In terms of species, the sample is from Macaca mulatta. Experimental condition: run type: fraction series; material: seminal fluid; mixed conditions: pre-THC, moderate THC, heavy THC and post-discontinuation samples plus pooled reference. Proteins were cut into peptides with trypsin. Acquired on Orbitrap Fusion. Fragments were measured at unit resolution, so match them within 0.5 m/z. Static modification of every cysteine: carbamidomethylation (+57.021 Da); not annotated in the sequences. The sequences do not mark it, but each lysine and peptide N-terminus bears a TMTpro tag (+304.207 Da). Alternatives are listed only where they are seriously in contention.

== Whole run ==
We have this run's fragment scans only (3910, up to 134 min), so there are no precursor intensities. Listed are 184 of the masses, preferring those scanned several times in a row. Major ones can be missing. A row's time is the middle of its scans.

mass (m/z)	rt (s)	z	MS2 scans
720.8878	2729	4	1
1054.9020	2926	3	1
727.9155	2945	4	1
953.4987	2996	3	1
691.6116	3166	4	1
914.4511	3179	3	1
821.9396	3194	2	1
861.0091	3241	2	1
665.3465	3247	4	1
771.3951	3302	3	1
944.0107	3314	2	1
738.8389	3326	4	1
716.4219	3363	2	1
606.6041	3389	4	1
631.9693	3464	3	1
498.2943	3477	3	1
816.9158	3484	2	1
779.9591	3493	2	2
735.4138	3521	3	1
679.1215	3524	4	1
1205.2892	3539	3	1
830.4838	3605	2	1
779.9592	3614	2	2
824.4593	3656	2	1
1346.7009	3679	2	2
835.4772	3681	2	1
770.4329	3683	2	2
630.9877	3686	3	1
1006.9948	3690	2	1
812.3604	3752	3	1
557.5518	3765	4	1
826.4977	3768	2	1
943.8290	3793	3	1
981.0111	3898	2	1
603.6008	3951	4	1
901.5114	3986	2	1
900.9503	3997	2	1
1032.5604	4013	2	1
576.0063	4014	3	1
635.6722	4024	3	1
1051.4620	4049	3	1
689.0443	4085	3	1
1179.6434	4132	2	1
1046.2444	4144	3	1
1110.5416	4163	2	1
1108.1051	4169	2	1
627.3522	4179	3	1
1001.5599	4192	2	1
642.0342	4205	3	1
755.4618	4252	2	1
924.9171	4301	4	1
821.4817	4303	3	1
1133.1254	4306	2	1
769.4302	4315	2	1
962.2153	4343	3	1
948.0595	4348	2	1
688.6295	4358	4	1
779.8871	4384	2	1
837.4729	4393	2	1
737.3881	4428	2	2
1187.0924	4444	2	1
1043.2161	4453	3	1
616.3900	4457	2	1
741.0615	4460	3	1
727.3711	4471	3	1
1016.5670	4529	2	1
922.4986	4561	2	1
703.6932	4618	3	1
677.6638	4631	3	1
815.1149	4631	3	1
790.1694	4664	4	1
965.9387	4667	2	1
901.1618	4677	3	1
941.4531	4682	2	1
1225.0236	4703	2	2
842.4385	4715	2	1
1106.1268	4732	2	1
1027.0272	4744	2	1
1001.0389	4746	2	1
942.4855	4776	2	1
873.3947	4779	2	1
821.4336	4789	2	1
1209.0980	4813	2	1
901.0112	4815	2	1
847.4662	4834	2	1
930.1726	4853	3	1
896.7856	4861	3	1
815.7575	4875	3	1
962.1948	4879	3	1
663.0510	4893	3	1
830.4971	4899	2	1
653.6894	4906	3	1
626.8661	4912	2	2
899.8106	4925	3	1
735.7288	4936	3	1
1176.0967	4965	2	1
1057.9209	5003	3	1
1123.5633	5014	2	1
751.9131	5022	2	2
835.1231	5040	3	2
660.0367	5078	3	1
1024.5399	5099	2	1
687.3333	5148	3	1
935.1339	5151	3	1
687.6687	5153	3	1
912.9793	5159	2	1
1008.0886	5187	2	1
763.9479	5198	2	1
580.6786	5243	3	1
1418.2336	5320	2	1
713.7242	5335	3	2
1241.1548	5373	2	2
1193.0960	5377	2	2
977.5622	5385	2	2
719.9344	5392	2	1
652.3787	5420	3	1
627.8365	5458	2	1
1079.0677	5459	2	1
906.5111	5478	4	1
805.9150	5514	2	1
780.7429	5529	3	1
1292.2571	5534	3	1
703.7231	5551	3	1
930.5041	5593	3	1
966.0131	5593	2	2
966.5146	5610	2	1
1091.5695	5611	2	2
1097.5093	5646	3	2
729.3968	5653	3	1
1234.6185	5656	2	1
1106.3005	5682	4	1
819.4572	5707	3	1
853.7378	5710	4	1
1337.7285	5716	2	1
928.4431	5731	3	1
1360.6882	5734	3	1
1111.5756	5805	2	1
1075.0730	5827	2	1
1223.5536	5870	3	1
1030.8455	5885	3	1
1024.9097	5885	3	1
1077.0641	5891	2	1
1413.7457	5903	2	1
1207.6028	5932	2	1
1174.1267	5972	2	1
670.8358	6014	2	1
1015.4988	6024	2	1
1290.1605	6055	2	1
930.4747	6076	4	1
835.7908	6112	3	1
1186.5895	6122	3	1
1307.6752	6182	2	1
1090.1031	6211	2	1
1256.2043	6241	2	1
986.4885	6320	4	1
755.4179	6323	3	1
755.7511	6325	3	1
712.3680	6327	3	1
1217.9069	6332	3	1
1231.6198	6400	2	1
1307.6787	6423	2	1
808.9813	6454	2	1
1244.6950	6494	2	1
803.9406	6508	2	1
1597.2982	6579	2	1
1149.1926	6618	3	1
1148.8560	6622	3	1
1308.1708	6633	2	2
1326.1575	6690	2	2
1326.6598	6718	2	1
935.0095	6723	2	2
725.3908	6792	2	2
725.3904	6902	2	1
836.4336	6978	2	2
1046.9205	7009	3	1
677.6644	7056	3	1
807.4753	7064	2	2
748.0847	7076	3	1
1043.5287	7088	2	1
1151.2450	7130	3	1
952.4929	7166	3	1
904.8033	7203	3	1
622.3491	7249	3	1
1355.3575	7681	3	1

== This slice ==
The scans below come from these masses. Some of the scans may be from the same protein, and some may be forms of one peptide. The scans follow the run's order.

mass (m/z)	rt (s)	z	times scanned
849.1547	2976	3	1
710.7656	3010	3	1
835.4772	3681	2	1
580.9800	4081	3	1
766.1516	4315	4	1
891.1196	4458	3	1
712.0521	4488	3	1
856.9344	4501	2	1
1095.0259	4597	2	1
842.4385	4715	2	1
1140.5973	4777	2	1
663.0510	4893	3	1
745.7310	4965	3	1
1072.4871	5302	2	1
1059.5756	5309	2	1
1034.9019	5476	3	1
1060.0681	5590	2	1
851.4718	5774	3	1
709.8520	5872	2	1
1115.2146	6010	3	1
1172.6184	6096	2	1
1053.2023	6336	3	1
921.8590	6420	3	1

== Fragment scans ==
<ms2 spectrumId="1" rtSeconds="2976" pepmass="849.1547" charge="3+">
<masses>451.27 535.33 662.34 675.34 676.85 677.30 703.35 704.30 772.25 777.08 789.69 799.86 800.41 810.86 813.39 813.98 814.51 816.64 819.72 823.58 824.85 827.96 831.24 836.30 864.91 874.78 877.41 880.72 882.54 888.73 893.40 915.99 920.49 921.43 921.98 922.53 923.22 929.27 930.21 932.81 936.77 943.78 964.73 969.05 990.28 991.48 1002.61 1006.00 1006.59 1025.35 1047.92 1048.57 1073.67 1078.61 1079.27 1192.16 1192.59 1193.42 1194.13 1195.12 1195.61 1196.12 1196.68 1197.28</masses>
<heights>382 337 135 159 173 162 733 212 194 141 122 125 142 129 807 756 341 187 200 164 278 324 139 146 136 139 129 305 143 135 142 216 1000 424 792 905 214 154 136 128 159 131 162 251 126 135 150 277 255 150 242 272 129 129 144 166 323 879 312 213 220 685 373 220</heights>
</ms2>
Fragment ions: y1 +K (451.27), y5 (920.49), y6 2+ +K (676.85), y12 2+ (922.53), y14 2+ +PA (1006.00), b2 +TE (535.33), b4 +PA (703.35), b5 +P (800.41), b11 2+ (813.39), b15 2+ (1048.57), a4 (675.34), b4 13C (704.30), y5 13C (921.43)
ID: TEPAPPPAGAKPQEDK
Match confidence: confident

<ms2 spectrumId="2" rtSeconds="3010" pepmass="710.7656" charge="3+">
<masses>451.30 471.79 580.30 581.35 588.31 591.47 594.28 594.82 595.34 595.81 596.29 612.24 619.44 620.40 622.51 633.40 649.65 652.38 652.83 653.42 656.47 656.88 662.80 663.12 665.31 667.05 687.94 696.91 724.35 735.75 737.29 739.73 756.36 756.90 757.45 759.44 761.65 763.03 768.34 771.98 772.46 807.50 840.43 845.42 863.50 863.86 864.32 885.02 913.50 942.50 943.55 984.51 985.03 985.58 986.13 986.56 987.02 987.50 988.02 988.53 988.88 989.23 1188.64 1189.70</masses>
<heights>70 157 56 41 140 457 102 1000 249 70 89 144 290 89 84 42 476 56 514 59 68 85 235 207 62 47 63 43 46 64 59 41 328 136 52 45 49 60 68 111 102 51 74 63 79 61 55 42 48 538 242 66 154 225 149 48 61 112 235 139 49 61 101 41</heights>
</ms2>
Fragment ions: y1 +K (451.30), y3 +PA (619.44), y5 +PE (845.42), y6 +P (942.50), y6 2+ (471.79), y7 2+ +K (687.94), y9 2+ +PA (771.98), y11 2+ +PE (885.02), b3 +GPE (588.31), b6 +PAK (1188.64), b6 2+ (594.82), b9 2+ +PPE (756.90), b11 2+ +PA (840.43), y3 13C (620.40), y6 13C (943.55), b6 13C (1189.70)
ID: GPEPAKPPEPAK
Match confidence: confident

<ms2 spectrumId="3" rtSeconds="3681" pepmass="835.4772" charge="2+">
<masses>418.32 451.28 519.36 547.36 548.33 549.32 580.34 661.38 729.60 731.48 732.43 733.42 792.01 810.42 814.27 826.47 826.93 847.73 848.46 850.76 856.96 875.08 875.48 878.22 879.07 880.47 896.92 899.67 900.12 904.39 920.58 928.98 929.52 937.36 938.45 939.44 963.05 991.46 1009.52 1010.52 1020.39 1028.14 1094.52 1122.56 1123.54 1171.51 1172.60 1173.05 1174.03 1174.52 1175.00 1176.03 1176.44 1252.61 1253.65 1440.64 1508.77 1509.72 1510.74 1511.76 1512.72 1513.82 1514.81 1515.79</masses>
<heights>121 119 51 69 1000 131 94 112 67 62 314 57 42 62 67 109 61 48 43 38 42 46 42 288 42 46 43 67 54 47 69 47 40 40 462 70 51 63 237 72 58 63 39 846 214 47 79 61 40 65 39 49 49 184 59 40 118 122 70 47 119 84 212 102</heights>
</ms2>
Fragment ions: y1 +K (451.28), y2 +P (548.33), y4 +AL (732.43), y9 (1252.61), b1 +I (418.32), b2 +T (519.36), b6 (938.45), b7 +A (1009.52), b8 +L (1122.56), a8 (1094.52), y3 or b3-H2O (661.38), precursor-H2O 2+ (826.47), y2 13C (549.32), y4 13C (733.42), b6 13C (939.44), b7 13C (1010.52), b8 13C (1123.54), y9 13C (1253.65)
ID: ITCSGDALPK
Match confidence: confident

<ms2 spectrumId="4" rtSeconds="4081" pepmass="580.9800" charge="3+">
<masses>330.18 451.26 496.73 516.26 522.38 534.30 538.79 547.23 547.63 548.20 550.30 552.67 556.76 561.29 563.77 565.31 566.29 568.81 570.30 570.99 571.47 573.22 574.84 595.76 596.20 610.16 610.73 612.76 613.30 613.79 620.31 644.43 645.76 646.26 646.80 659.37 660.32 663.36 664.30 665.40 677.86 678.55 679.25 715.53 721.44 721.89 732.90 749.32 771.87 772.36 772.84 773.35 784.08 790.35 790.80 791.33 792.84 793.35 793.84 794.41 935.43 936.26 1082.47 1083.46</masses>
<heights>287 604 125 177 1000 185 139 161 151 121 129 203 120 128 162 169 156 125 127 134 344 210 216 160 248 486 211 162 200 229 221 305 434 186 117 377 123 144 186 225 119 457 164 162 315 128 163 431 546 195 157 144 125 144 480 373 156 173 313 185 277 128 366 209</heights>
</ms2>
Fragment ions: y1 +K (451.26), y2 +A (522.38), y3 +H (659.37), y3 2+ (330.18), y5 2+ +WF (496.73), y6 2+ +E (561.29), b3 +DAE (620.31), b4 +E (749.32), b5 +W (935.43), b6 +F (1082.47), b7 2+ +H (610.16), b8 2+ +A (645.76), y3 13C (660.32), b5 13C (936.26), b6 13C (1083.46)
ID: DAEEWFHAK
Match confidence: confident

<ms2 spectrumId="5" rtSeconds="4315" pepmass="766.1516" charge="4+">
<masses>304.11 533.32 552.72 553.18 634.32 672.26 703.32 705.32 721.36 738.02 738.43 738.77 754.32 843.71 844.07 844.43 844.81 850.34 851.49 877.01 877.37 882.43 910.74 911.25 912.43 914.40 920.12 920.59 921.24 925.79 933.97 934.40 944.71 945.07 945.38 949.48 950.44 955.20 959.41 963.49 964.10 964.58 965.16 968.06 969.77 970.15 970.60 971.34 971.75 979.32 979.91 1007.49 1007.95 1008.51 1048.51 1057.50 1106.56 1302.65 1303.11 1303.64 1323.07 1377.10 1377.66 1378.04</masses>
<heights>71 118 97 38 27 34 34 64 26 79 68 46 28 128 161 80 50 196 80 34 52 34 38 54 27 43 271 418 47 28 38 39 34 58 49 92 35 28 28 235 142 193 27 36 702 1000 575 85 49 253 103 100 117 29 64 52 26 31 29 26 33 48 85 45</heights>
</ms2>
Fragment ions: y2 +ER (304.11), y9 2+ (552.72), y12 2+ +SKE (877.01), y13 2+ +N (933.97), y14 2+ +F (1007.95), y19 3+ (844.07), b2 +LD (533.32), b3 +T (634.32), b4 +S (721.36), b5 +E (850.34), b6 +V (949.48), b7 +V (1048.51), b12 2+ (979.32), b19 3+ (920.59), b20 3+ +E (963.49), y8-NH3 (959.41), b4-H2O (703.32), b5 13C (851.49), b6 13C (950.44)
ID: LDTSEVVFNSKEQGSWGREER
Match confidence: confident

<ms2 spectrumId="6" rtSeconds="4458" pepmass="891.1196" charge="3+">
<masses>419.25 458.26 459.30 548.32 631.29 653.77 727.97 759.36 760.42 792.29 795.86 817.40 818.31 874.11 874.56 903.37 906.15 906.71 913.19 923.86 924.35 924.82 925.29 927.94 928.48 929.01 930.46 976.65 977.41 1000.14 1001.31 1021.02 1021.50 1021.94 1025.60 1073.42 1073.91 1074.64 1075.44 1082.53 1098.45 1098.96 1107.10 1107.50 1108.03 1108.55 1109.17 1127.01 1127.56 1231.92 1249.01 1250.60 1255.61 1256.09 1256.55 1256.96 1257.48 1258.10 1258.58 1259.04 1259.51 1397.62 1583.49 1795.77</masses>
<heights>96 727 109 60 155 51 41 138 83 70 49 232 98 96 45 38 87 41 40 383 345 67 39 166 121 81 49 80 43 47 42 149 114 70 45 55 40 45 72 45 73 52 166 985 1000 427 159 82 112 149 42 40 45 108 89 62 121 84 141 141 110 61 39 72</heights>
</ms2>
Fragment ions: y4 (458.26), y9 (1082.53), y13 2+ (927.94), y15 2+ +AD (1021.02), y17 2+ +PD (1127.01), b1 +N (419.25), b3 +PD (631.29), b5 +AD (817.40), b7 2+ +KG (653.77), b14 2+ (1108.03), b17 2+ +PSV (1249.01), y10-H2O (1250.60), y14-H2O 2+ (976.65), y4 13C (459.30), b5 13C (818.31)
ID: NPDADKGPWCFTTDPSVR
Match confidence: probable

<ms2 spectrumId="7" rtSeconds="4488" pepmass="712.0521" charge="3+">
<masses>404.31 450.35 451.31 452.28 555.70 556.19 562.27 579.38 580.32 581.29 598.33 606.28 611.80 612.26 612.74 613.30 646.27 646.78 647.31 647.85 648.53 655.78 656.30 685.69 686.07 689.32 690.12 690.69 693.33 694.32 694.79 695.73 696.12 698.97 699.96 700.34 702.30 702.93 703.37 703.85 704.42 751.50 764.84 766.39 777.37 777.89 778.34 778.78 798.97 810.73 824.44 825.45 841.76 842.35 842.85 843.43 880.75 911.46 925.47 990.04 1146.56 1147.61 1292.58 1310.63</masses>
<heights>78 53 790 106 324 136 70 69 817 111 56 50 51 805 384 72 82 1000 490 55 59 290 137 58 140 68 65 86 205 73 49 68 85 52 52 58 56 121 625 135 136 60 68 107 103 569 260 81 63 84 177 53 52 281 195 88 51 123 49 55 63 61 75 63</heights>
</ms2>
Fragment ions: y1 +K (451.31), y2 +E (580.32), y4 +IM (824.44), y5 +S (911.46), y10 2+ (764.84), b1 +V (404.31), b3 +TT (606.28), b7 2+ (555.70), b8 2+ +L (612.26), b9 +S (1310.63), b9 2+ (655.78), b11 2+ +IM (777.89), b12 2+ +E (842.35), y2-H2O (562.27), y3-H2O (693.33), b4-H2O (702.30), b9-H2O (1292.58), b9-H2O 2+ (646.78), b10-H2O 2+ or b4-NH3 (703.37), y1 13C (452.28), y2 13C (581.29), y4 13C (825.45)
ID: VTTNQDM(ox)LSIMEK
Match confidence: confident

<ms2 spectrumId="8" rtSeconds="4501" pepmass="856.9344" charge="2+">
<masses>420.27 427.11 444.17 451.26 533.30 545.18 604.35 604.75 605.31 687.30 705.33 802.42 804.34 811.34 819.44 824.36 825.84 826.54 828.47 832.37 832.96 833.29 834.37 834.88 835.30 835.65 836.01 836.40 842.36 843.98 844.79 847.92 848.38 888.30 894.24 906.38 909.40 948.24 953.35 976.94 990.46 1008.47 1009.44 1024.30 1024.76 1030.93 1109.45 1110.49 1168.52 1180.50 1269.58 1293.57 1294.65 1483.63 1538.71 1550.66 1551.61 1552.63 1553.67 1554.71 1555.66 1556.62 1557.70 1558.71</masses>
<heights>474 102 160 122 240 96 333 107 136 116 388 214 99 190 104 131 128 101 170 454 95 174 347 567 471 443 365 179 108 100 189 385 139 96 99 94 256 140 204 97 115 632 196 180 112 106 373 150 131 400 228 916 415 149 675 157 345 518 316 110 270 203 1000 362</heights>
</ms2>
Fragment ions: y4 (444.17), y5 +T (545.18), y7 +VC (804.34), y9 +FG (1008.47), y10 +T (1109.45), y11 +A (1180.50), y12 +L (1293.57), b1 +D (420.27), b2 +L (533.30), b3 +A (604.35), b6 +TFG (909.40), b8 +VC (1168.52), b9 +T (1269.58), b12 +PGD (1538.71), y4-NH3 (427.11), b5-H2O (834.37), a5 (824.36), b4-H2O or y6-H2O (687.30), b4 or y6 (705.33), b7-H2O or y9-H2O (990.46), precursor-H2O 2+ (847.92), y9 13C (1009.44), y10 13C (1110.49), y12 13C (1294.65)
ID: DLATFGVCTPGDR
Match confidence: confident

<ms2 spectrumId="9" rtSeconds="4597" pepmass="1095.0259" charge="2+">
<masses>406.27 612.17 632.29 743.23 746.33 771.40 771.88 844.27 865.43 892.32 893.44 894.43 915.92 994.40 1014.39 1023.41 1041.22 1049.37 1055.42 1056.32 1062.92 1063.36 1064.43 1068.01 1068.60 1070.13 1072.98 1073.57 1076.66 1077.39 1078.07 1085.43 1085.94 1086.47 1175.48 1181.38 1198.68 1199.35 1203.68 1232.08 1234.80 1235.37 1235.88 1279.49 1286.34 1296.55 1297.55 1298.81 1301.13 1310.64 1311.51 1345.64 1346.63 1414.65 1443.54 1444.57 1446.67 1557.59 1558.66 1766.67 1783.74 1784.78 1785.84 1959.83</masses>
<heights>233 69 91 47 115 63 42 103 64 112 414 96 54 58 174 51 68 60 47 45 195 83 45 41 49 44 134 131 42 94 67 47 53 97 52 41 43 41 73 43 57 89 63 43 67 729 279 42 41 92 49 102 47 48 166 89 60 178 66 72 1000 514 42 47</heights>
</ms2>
Fragment ions: y4 (612.17), y5 +M (743.23), y6 +T (844.27), y8 +GL (1014.39), y9 +A (1085.43), y10 +N (1199.35), y11 +P (1296.55), y12 +F (1443.54), y13 +N (1557.59), y15 +PE (1783.74), y15 2+ (892.32), b1 +T (406.27), b3 +PE (632.29), b4 +N (746.33), b5 +F (893.44), b8 +PNA (1175.48), b10 +GL (1345.64), b11 +T (1446.67), y10-H2O (1181.38), y11-NH3 (1279.49), y15-NH3 (1766.67), a5 (865.43), precursor-H2O 2+ (1085.94), b5 13C (894.43), y11 13C (1297.55), b10 13C (1346.63), y12 13C (1444.57), y13 13C (1558.66), y15 13C (1784.78)
ID: TPENFPNAGLTMNYCR
Match confidence: confident

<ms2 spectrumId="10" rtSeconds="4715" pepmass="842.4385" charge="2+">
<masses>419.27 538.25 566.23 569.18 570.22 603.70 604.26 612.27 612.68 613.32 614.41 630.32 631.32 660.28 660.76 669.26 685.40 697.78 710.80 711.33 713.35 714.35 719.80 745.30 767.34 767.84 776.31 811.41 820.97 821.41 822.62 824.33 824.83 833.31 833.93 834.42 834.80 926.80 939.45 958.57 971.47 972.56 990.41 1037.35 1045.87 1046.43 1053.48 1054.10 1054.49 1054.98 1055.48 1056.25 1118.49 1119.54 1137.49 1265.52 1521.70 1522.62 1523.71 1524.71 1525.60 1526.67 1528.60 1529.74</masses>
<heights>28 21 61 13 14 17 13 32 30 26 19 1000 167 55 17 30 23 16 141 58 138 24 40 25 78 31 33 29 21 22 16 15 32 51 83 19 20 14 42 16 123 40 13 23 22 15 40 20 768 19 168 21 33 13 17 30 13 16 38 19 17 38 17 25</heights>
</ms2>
Fragment ions: none made
ID: no peptide assigned

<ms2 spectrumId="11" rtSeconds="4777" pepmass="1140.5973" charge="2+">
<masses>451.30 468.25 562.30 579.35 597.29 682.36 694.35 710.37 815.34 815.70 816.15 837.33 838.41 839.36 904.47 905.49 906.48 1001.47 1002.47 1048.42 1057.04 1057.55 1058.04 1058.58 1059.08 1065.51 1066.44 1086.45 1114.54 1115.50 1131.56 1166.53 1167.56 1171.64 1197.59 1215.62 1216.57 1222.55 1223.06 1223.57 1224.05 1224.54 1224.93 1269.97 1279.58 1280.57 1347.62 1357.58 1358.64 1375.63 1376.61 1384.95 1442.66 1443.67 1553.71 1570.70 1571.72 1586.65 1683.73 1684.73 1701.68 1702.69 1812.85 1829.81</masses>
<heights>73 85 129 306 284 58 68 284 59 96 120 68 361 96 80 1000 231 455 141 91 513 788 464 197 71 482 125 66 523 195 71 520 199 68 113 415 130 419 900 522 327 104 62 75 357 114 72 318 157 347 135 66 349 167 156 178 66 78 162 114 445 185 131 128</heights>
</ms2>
Fragment ions: y1 +K (451.30), y2 +Q (579.35), y3 +D (694.35), y5 +PN (905.49), y6 +C (1065.51), y7 +T (1166.53), y8 +L (1279.58), y9 +Y (1442.66), y10 +Q (1570.70), y12 +EI (1812.85), b1 +Y (468.25), b2 +E (597.29), b3 +I (710.37), b4 +Q (838.41), b5 +Y (1001.47), b6 +L (1114.54), b7 +T (1215.62), b8 +C (1375.63), b10 +PN (1586.65), b11 +D (1701.68), b12 +Q (1829.81), y2-NH3 (562.30), y6-NH3 (1048.42), y10-NH3 (1553.71), b7-H2O (1197.59), b8-H2O (1357.58), a3 (682.36), a8 (1347.62), y11 or b11-H2O (1683.73), precursor-H2O 2+ (1131.56), b4 13C (839.36), y5 13C (906.48), b5 13C (1002.47), y6 13C (1066.44), b6 13C (1115.50), y7 13C (1167.56), b7 13C (1216.57), y8 13C (1280.57), b8 13C (1376.61), y9 13C (1443.67), y10 13C (1571.72), b11 13C (1702.69)
ID: YEIQYLTCPNDQK
Match confidence: confident

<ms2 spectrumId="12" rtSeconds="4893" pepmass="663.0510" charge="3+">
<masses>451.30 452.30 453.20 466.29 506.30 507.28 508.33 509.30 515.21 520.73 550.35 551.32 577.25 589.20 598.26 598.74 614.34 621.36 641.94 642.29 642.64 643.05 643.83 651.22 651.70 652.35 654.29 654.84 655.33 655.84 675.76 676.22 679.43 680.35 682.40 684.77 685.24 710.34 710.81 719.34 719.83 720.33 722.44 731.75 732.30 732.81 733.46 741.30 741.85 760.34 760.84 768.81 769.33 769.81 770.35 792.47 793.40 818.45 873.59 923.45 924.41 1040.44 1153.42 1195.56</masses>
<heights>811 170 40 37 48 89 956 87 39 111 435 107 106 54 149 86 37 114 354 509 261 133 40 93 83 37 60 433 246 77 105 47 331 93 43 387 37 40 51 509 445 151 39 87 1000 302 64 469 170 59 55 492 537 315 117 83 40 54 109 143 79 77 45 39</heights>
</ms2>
Fragment ions: y1 +K (451.30), y2 +V (550.35), y3 +E (679.43), y4 +L (792.47), b3 +FTE (682.40), b5 +LQ (923.45), b8 +SGQ (1195.56), b8 2+ (598.26), b9 2+ +L (654.84), b10 2+ +E (719.34), b11 2+ +V (769.33), b10-H2O 2+ (710.34), a3 (654.29), y2 13C (551.32), y3 13C (680.35), y4 13C (793.40), b5 13C (924.41)
ID: FTELQSGQLEVK
Match confidence: confident

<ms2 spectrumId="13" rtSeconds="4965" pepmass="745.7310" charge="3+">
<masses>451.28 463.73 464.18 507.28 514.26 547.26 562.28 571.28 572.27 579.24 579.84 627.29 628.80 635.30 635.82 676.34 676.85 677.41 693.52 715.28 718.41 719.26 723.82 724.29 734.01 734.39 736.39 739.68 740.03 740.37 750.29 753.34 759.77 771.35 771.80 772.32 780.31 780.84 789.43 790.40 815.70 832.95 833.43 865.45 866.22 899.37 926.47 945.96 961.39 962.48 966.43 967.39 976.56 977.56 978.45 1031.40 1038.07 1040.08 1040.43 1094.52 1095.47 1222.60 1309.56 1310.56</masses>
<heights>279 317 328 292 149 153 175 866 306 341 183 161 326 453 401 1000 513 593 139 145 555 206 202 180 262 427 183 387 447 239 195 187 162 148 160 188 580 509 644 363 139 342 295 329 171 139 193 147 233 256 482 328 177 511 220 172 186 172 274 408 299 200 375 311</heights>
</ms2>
Fragment ions: y5 (571.28), y6 +F (718.41), y7 +F (865.45), y8 +T (966.43), y9 +Q (1094.52), y10 +Q (1222.60), y11 +S (1309.56), y12 2+ +H (723.82), y13 2+ +L (780.31), b2 +LE (547.26), b3 +E (676.34), b4 +L (789.43), b5 +H (926.47), b5 2+ (464.18), b6 2+ +S (507.28), b8 2+ +QQ (635.30), b11 2+ +TFF (832.95), b13 2+ +PE (945.96), b4-H2O or y13-H2O 2+ (771.35), precursor-H2O 3+ (740.03), y5 13C (572.27), y6 13C (719.26), b4 13C (790.40), y8 13C (967.39), y9 13C (1095.47), y11 13C (1310.56)
ID: LEELHSQQTFFPEGLR
Match confidence: confident

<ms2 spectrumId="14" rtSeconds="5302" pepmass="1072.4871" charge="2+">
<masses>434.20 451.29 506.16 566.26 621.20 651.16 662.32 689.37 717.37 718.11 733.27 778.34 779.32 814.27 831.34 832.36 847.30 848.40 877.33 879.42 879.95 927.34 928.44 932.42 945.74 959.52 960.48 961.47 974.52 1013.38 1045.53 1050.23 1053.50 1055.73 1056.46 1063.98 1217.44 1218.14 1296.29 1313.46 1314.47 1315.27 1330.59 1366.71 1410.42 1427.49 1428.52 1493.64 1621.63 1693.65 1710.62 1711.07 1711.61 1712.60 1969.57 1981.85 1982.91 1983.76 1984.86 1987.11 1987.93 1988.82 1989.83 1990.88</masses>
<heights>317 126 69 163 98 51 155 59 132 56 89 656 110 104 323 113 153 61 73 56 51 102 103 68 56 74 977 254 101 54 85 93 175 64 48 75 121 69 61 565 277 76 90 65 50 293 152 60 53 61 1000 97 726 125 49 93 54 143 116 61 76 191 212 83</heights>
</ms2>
Fragment ions: y5 (651.16), y6 +Y (814.27), y7 +L (927.34), y8 +E (1056.46), y10 +PC (1313.46), y11 +N (1427.49), y13 +PW (1710.62), b1 +E (434.20), b3 +PW (717.37), b4 +N (831.34), b5 +P (928.44), b7 +CE (1217.44), b8 +L (1330.59), b9 +Y (1493.64), b10 +Q (1621.63), y4-NH3 (506.16), y11-NH3 (1410.42), y13-NH3 (1693.65), a3 (689.37), b4 13C (832.36), y10 13C (1314.47), y11 13C (1428.52)
ID: EPWNPCELYQGMCR
Match confidence: confident

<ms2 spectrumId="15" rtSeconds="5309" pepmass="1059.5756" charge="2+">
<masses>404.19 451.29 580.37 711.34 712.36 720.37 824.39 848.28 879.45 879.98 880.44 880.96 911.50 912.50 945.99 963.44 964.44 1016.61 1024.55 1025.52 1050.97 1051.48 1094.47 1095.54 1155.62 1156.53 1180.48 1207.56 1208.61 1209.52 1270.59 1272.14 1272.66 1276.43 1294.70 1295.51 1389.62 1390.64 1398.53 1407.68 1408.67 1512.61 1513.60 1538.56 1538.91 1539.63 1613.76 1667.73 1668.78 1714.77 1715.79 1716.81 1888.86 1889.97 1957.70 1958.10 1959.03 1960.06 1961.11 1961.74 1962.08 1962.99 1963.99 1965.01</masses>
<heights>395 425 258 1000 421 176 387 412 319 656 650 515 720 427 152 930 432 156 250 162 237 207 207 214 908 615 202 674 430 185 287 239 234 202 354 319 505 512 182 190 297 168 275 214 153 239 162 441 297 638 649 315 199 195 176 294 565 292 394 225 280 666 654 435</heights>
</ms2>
Against scan 7, this peptide measures about 16.00 Da lighter. Shared peaks include that scan's b1, y1, y2, y4 and y5. Moved by the same mass: that scan's b9 to 1294.70.
Fragment ions: y1 +K (451.29), y2 +E (580.37), y3 +M (711.34), y4 +I (824.39), y5 +S (911.50), y6 +L (1024.55), y7 +M (1155.62), y8 +D (1270.59), y9 +Q (1398.53), y10 +N (1512.61), y11 +T (1613.76), y12 +T (1714.77), b1 +V (404.19), b4 +TTN (720.37), b5 +Q (848.28), b6 +D (963.44), b7 +M (1094.47), b8 +L (1207.56), b9 +S (1294.70), b10 +I (1407.68), b12 +ME (1667.73), b10-NH3 (1390.64), precursor-NH3 2+ (1051.48), y3 13C (712.36), y5 13C (912.50), b6 13C (964.44), y6 13C (1025.52), y7 13C (1156.53), b8 13C (1208.61), b9 13C (1295.51), b12 13C (1668.78), y12 13C (1715.79)
ID: VTTNQDMLSIMEK
Match confidence: confident

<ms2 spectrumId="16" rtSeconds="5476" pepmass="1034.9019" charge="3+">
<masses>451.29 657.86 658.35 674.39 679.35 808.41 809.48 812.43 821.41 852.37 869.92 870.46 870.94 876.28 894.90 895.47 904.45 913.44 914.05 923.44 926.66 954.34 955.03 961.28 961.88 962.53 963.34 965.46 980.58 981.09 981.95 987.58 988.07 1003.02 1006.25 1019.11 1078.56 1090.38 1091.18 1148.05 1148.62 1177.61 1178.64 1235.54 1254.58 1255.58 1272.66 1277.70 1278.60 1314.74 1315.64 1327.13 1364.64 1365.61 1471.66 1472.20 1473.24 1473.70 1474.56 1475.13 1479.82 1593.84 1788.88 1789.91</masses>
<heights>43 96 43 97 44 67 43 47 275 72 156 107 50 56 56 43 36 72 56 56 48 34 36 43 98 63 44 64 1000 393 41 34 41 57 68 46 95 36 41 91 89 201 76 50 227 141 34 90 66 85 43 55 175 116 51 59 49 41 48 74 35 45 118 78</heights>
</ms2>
Fragment ions: y1 +K (451.29), y3 +VE (679.35), y4 +E (808.41), y5 +D (923.44), y9 (1277.70), y10 +S (1364.64), y11 +D (1479.82), y14 +PVL (1788.88), y14 2+ (894.90), b5 (852.37), b6 +L (965.46), b7 +I (1078.56), b8 +V (1177.61), b9 +H (1314.74), b9 2+ (657.86), b12 2+ +PVL (812.43), b13 2+ +D (869.92), b14 2+ +S (913.44), b15 2+ +P (961.88), b19 2+ (1148.05), y4 13C (809.48), b8 13C (1178.64), y9 13C (1278.60), b9 13C (1315.64), y10 13C (1365.61), y14 13C (1789.91)
ID: AYSPELIVHPVLDSPSAVDEVEK
Match confidence: confident

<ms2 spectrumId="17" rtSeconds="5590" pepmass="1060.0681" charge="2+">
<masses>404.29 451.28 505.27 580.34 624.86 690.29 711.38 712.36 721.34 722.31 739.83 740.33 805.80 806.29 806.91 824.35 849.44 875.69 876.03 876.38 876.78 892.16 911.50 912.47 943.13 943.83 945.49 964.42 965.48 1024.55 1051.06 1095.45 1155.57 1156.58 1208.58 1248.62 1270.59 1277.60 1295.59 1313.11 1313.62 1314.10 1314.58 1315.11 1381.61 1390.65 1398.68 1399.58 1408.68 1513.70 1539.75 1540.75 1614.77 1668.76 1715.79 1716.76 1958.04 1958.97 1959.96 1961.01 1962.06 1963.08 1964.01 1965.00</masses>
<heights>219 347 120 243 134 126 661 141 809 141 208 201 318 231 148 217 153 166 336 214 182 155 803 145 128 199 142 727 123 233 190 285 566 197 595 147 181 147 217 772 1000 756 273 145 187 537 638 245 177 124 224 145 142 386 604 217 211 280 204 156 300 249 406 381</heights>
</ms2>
Compared with scan 15, this peptide measures about 0.99 Da heavier. Shared peaks include that scan's y2, y3, y4, y5, y6, y7, y8 and y9.
Fragment ions: y1 +K (451.28), y2 +E (580.34), y3 +M (711.38), y4 +I (824.35), y5 +S (911.50), y6 +L (1024.55), y7 +M (1155.57), y8 +D (1270.59), y9 +Q (1398.68), y10 +N(deam) (1513.70), y11 +T (1614.77), y12 +T (1715.79), b1 +V (404.29), b2 +T (505.27), b4 +TN(deam) (721.34), b5 +Q (849.44), b6 +D (964.42), b7 +M (1095.45), b8 +L (1208.58), b9 +S (1295.59), b10 +I (1408.68), b11 +M (1539.75), b12 +E (1668.76), y9-NH3 (1381.61), b9-H2O (1277.60), b10-H2O (1390.65), precursor-H2O 2+ (1051.06), y3 13C (712.36), b4 13C (722.31), y5 13C (912.47), b6 13C (965.48), y7 13C (1156.58), y9 13C (1399.58), b11 13C (1540.75), y12 13C (1716.76)
ID: VTTN(deam)QDMLSIMEK
Match confidence: confident

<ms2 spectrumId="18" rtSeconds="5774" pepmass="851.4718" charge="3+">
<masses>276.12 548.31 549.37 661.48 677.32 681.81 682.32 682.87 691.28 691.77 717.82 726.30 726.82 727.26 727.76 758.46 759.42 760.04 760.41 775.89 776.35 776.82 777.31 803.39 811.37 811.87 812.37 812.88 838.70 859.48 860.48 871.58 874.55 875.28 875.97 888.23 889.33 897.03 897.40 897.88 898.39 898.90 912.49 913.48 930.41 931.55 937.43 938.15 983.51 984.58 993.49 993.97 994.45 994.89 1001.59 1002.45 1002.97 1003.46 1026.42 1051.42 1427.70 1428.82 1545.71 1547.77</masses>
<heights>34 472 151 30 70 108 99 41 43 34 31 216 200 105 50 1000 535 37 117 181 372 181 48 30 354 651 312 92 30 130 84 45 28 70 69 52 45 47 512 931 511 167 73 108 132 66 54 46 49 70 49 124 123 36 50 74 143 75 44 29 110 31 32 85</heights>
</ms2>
Fragment ions: none made
ID: not identified

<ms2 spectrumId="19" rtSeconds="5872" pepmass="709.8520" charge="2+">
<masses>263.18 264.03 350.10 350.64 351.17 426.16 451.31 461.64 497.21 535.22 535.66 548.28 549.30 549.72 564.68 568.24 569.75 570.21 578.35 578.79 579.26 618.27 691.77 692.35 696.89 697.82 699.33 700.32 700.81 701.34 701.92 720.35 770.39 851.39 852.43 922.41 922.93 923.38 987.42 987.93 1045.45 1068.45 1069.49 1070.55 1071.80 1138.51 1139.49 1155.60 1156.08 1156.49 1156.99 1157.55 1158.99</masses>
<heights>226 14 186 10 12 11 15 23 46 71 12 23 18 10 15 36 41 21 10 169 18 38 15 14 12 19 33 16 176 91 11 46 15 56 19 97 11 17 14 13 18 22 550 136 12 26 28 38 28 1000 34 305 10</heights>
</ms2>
Fragment ions: y2 +PF (263.18), y3 +S (350.10), y4 +F (497.21), y5 +A (568.24), y6 +M (699.33), b4 (720.35), b5 +M (851.39), b6 +A (922.41), b7 +F (1069.49), b8 +S (1156.49), b8-H2O (1138.51), b8-NH3 (1139.49), precursor-H2O 2+ (700.81), y6 13C (700.32), b5 13C (852.43), b7 13C (1070.55)
ID: AETNMAFSPF
Match confidence: confident

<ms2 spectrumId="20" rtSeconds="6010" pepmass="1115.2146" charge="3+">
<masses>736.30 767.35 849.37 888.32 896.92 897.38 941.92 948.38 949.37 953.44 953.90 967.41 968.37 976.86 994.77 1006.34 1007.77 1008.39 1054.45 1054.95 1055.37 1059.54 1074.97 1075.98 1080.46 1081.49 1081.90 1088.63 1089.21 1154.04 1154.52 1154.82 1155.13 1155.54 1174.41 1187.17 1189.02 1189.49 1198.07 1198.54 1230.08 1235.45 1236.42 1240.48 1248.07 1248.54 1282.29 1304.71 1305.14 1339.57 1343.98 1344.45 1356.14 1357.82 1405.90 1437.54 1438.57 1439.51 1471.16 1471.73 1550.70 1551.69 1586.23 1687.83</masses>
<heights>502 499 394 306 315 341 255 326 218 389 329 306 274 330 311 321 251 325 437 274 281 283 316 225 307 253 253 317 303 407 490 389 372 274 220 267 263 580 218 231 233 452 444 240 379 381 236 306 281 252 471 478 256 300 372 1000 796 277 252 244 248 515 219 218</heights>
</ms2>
Fragment ions: none made
ID: unknown

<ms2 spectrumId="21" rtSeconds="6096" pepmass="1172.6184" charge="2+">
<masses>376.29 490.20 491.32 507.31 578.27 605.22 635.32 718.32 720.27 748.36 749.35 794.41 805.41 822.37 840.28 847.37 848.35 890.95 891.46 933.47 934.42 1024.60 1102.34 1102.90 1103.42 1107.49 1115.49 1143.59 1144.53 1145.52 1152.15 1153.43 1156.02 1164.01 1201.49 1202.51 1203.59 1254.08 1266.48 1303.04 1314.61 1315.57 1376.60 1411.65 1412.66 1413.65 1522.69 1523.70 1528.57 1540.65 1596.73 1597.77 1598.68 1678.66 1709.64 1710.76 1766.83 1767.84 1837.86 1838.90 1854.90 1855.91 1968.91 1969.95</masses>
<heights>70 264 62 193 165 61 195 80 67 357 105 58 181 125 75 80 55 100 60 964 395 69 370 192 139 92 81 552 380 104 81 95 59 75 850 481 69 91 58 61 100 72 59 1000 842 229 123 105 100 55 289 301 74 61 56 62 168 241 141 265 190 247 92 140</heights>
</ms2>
Fragment ions: y4 (490.20), y5 +D (605.22), y6 +L (718.32), y7 +E (847.37), y10 +PQE (1201.49), y11 +L (1314.61), y12 +P (1411.65), y14 +GQ (1596.73), y16 +GL (1766.83), y17 +A (1837.86), y18 +M (1968.91), b1 +A (376.29), b2 +M (507.31), b3 +A (578.27), b4 +G (635.32), b5 +L (748.36), b6 +G (805.41), b7 +Q (933.47), b9 +PL (1143.59), b15 (1854.90), y13-NH3 (1522.69), a5 (720.27), y4 13C (491.32), b5 13C (749.35), y7 13C (848.35), b7 13C (934.42), b9 13C (1144.53), y10 13C (1202.51), y11 13C (1315.57), y12 13C (1412.66), y13-NH3 13C (1523.70), y14 13C (1597.77), b15 13C (1855.91)
ID: AMAGLGQPLPQEELDAMIR
Match confidence: confident

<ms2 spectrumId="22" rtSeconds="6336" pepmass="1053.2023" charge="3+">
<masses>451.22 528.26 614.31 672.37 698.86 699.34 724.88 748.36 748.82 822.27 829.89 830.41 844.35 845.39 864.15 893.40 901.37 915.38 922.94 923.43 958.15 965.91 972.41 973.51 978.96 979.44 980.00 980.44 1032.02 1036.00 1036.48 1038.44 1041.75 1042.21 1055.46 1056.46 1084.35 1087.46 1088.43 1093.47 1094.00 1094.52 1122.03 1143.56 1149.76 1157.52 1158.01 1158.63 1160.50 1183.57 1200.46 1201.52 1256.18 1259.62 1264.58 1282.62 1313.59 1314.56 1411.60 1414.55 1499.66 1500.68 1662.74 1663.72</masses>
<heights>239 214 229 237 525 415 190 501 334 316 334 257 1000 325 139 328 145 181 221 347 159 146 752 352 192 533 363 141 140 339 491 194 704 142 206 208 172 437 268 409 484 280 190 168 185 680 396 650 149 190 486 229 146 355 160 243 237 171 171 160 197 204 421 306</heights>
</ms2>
Fragment ions: y7 (844.35), y8 +A (915.38), y9 +G (972.41), y10 +D (1087.46), y11 +L (1200.46), y12 +L (1313.59), y13 +W (1499.66), y14 +Y (1662.74), y18 2+ (1056.46), y23 2+ (1282.62), b4 (822.27), b5 +A (893.40), b8 +PGL (1160.50), b9 +V (1259.62), b10 2+ +H (698.86), b11 2+ +V (748.36), b12 2+ +Y (829.89), b13 2+ +W (923.43), b14 2+ +L (979.44), b15 2+ +L (1036.48), b16 2+ +D (1094.00), b17 2+ +G (1122.03), b18 2+ +A (1157.52), y11-NH3 (1183.57), y19 2+ or b16-H2O 2+ (1084.35), y7 13C (845.39), y9 13C (973.51), y10 13C (1088.43), y11 13C (1201.52), y12 13C (1314.56), y13 13C (1500.68), y14 13C (1663.72)
ID: CEVEAPGLVHVYWLLDGAPVQDTER
Match confidence: confident

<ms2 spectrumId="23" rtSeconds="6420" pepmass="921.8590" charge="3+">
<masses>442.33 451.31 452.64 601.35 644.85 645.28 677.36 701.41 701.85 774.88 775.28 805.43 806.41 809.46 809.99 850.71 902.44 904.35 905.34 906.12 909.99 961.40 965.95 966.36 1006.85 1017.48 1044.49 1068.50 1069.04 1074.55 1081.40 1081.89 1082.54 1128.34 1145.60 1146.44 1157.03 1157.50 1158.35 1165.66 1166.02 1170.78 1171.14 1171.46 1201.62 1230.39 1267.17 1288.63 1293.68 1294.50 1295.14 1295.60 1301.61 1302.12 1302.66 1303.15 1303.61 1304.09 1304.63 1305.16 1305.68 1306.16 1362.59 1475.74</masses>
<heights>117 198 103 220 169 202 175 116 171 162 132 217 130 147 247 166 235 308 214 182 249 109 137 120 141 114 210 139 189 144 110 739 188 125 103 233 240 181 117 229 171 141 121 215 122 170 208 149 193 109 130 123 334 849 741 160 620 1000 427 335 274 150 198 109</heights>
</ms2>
Fragment ions: y1 +K (451.31), y2 2+ +K (442.33), y5 +GNF (1201.62), y5 2+ (601.35), y6 +S (1288.63), y6 2+ (644.85), y7 2+ +L (701.41), y9 2+ +SE (809.46), y13 2+ (1044.49), y15 2+ +LE (1165.66), b4 (805.43), b5 +V (904.35), b6 +L (1017.48), b7 +E (1146.44), b9 +SE (1362.59), b10 +L (1475.74), b4 13C (806.41), b5 13C (905.34)
ID: ELEEVLESELSGNFKK
Match confidence: confident

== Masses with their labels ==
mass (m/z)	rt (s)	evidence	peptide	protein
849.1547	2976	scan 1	TEPAPPPAGAKPQEDK	CMTM2
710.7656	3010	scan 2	GPEPAKPPEPAK	CMTM2
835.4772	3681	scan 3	ITCSGDALPK	Ig-like domain-containing protein (G8F1L3)
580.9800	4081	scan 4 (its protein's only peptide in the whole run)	DAEEWFHAK	KRT13 (or a close relative) (rests on one peptide)
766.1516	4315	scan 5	LDTSEVVFNSKEQGSWGREER	Galectin (A0A5F7Z7C8)
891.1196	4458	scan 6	NPDADKGPWCFTTDPSVR	PLG
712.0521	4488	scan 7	VTTNQDM(ox)LSIMEK	SERPING1
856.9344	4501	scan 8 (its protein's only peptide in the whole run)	DLATFGVCTPGDR	AMH (rests on one peptide)
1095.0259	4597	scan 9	TPENFPNAGLTMNYCR	PLG
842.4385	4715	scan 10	no label	-
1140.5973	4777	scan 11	YEIQYLTCPNDQK	DEFB116
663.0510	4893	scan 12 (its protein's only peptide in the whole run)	FTELQSGQLEVK	ANOS1 (rests on one peptide)
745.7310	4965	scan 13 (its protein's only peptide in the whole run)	LEELHSQQTFFPEGLR	B3GALT5 (rests on one peptide)
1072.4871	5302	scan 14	EPWNPCELYQGMCR	DEFB116
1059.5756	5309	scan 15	VTTNQDMLSIMEK	SERPING1
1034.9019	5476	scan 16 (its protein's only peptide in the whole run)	AYSPELIVHPVLDSPSAVDEVEK	NAXD (rests on one peptide)
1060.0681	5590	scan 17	VTTN(deam)QDMLSIMEK	SERPING1
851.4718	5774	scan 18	no label	-
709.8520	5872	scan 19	AETNMAFSPF	SERPING1
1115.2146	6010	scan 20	no label	-
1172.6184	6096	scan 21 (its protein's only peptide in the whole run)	AMAGLGQPLPQEELDAMIR	CALML5 (rests on one peptide)
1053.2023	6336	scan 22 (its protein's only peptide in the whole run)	CEVEAPGLVHVYWLLDGAPVQDTER	PTK7 (rests on one peptide)
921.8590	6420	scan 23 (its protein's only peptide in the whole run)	ELEEVLESELSGNFKK	ANXA13 (rests on one peptide)

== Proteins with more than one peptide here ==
- Scans 1 and 2: 2 peptides of CKLF like MARVEL transmembrane domain containing 2 (CMTM2, F6RFF0). These scans cover residues 11-26 and 212-223 of its 226 residues.
- Scans 6 and 9: 2 peptides of Plasminogen (PLG, P12545). These scans cover residues 412-445 of its 810 residues.
- Scans 7, 15, 17 and 19: 2 peptides of Plasma protease C1 inhibitor (SERPING1, F7F4G6). These scans cover residues 290-299 and 530-542 of its 627 residues.
- Scans 11 and 14: 2 peptides of Beta-defensin (DEFB116, F7CK84). These scans cover residues 35-48 and 54-66 of its 102 residues.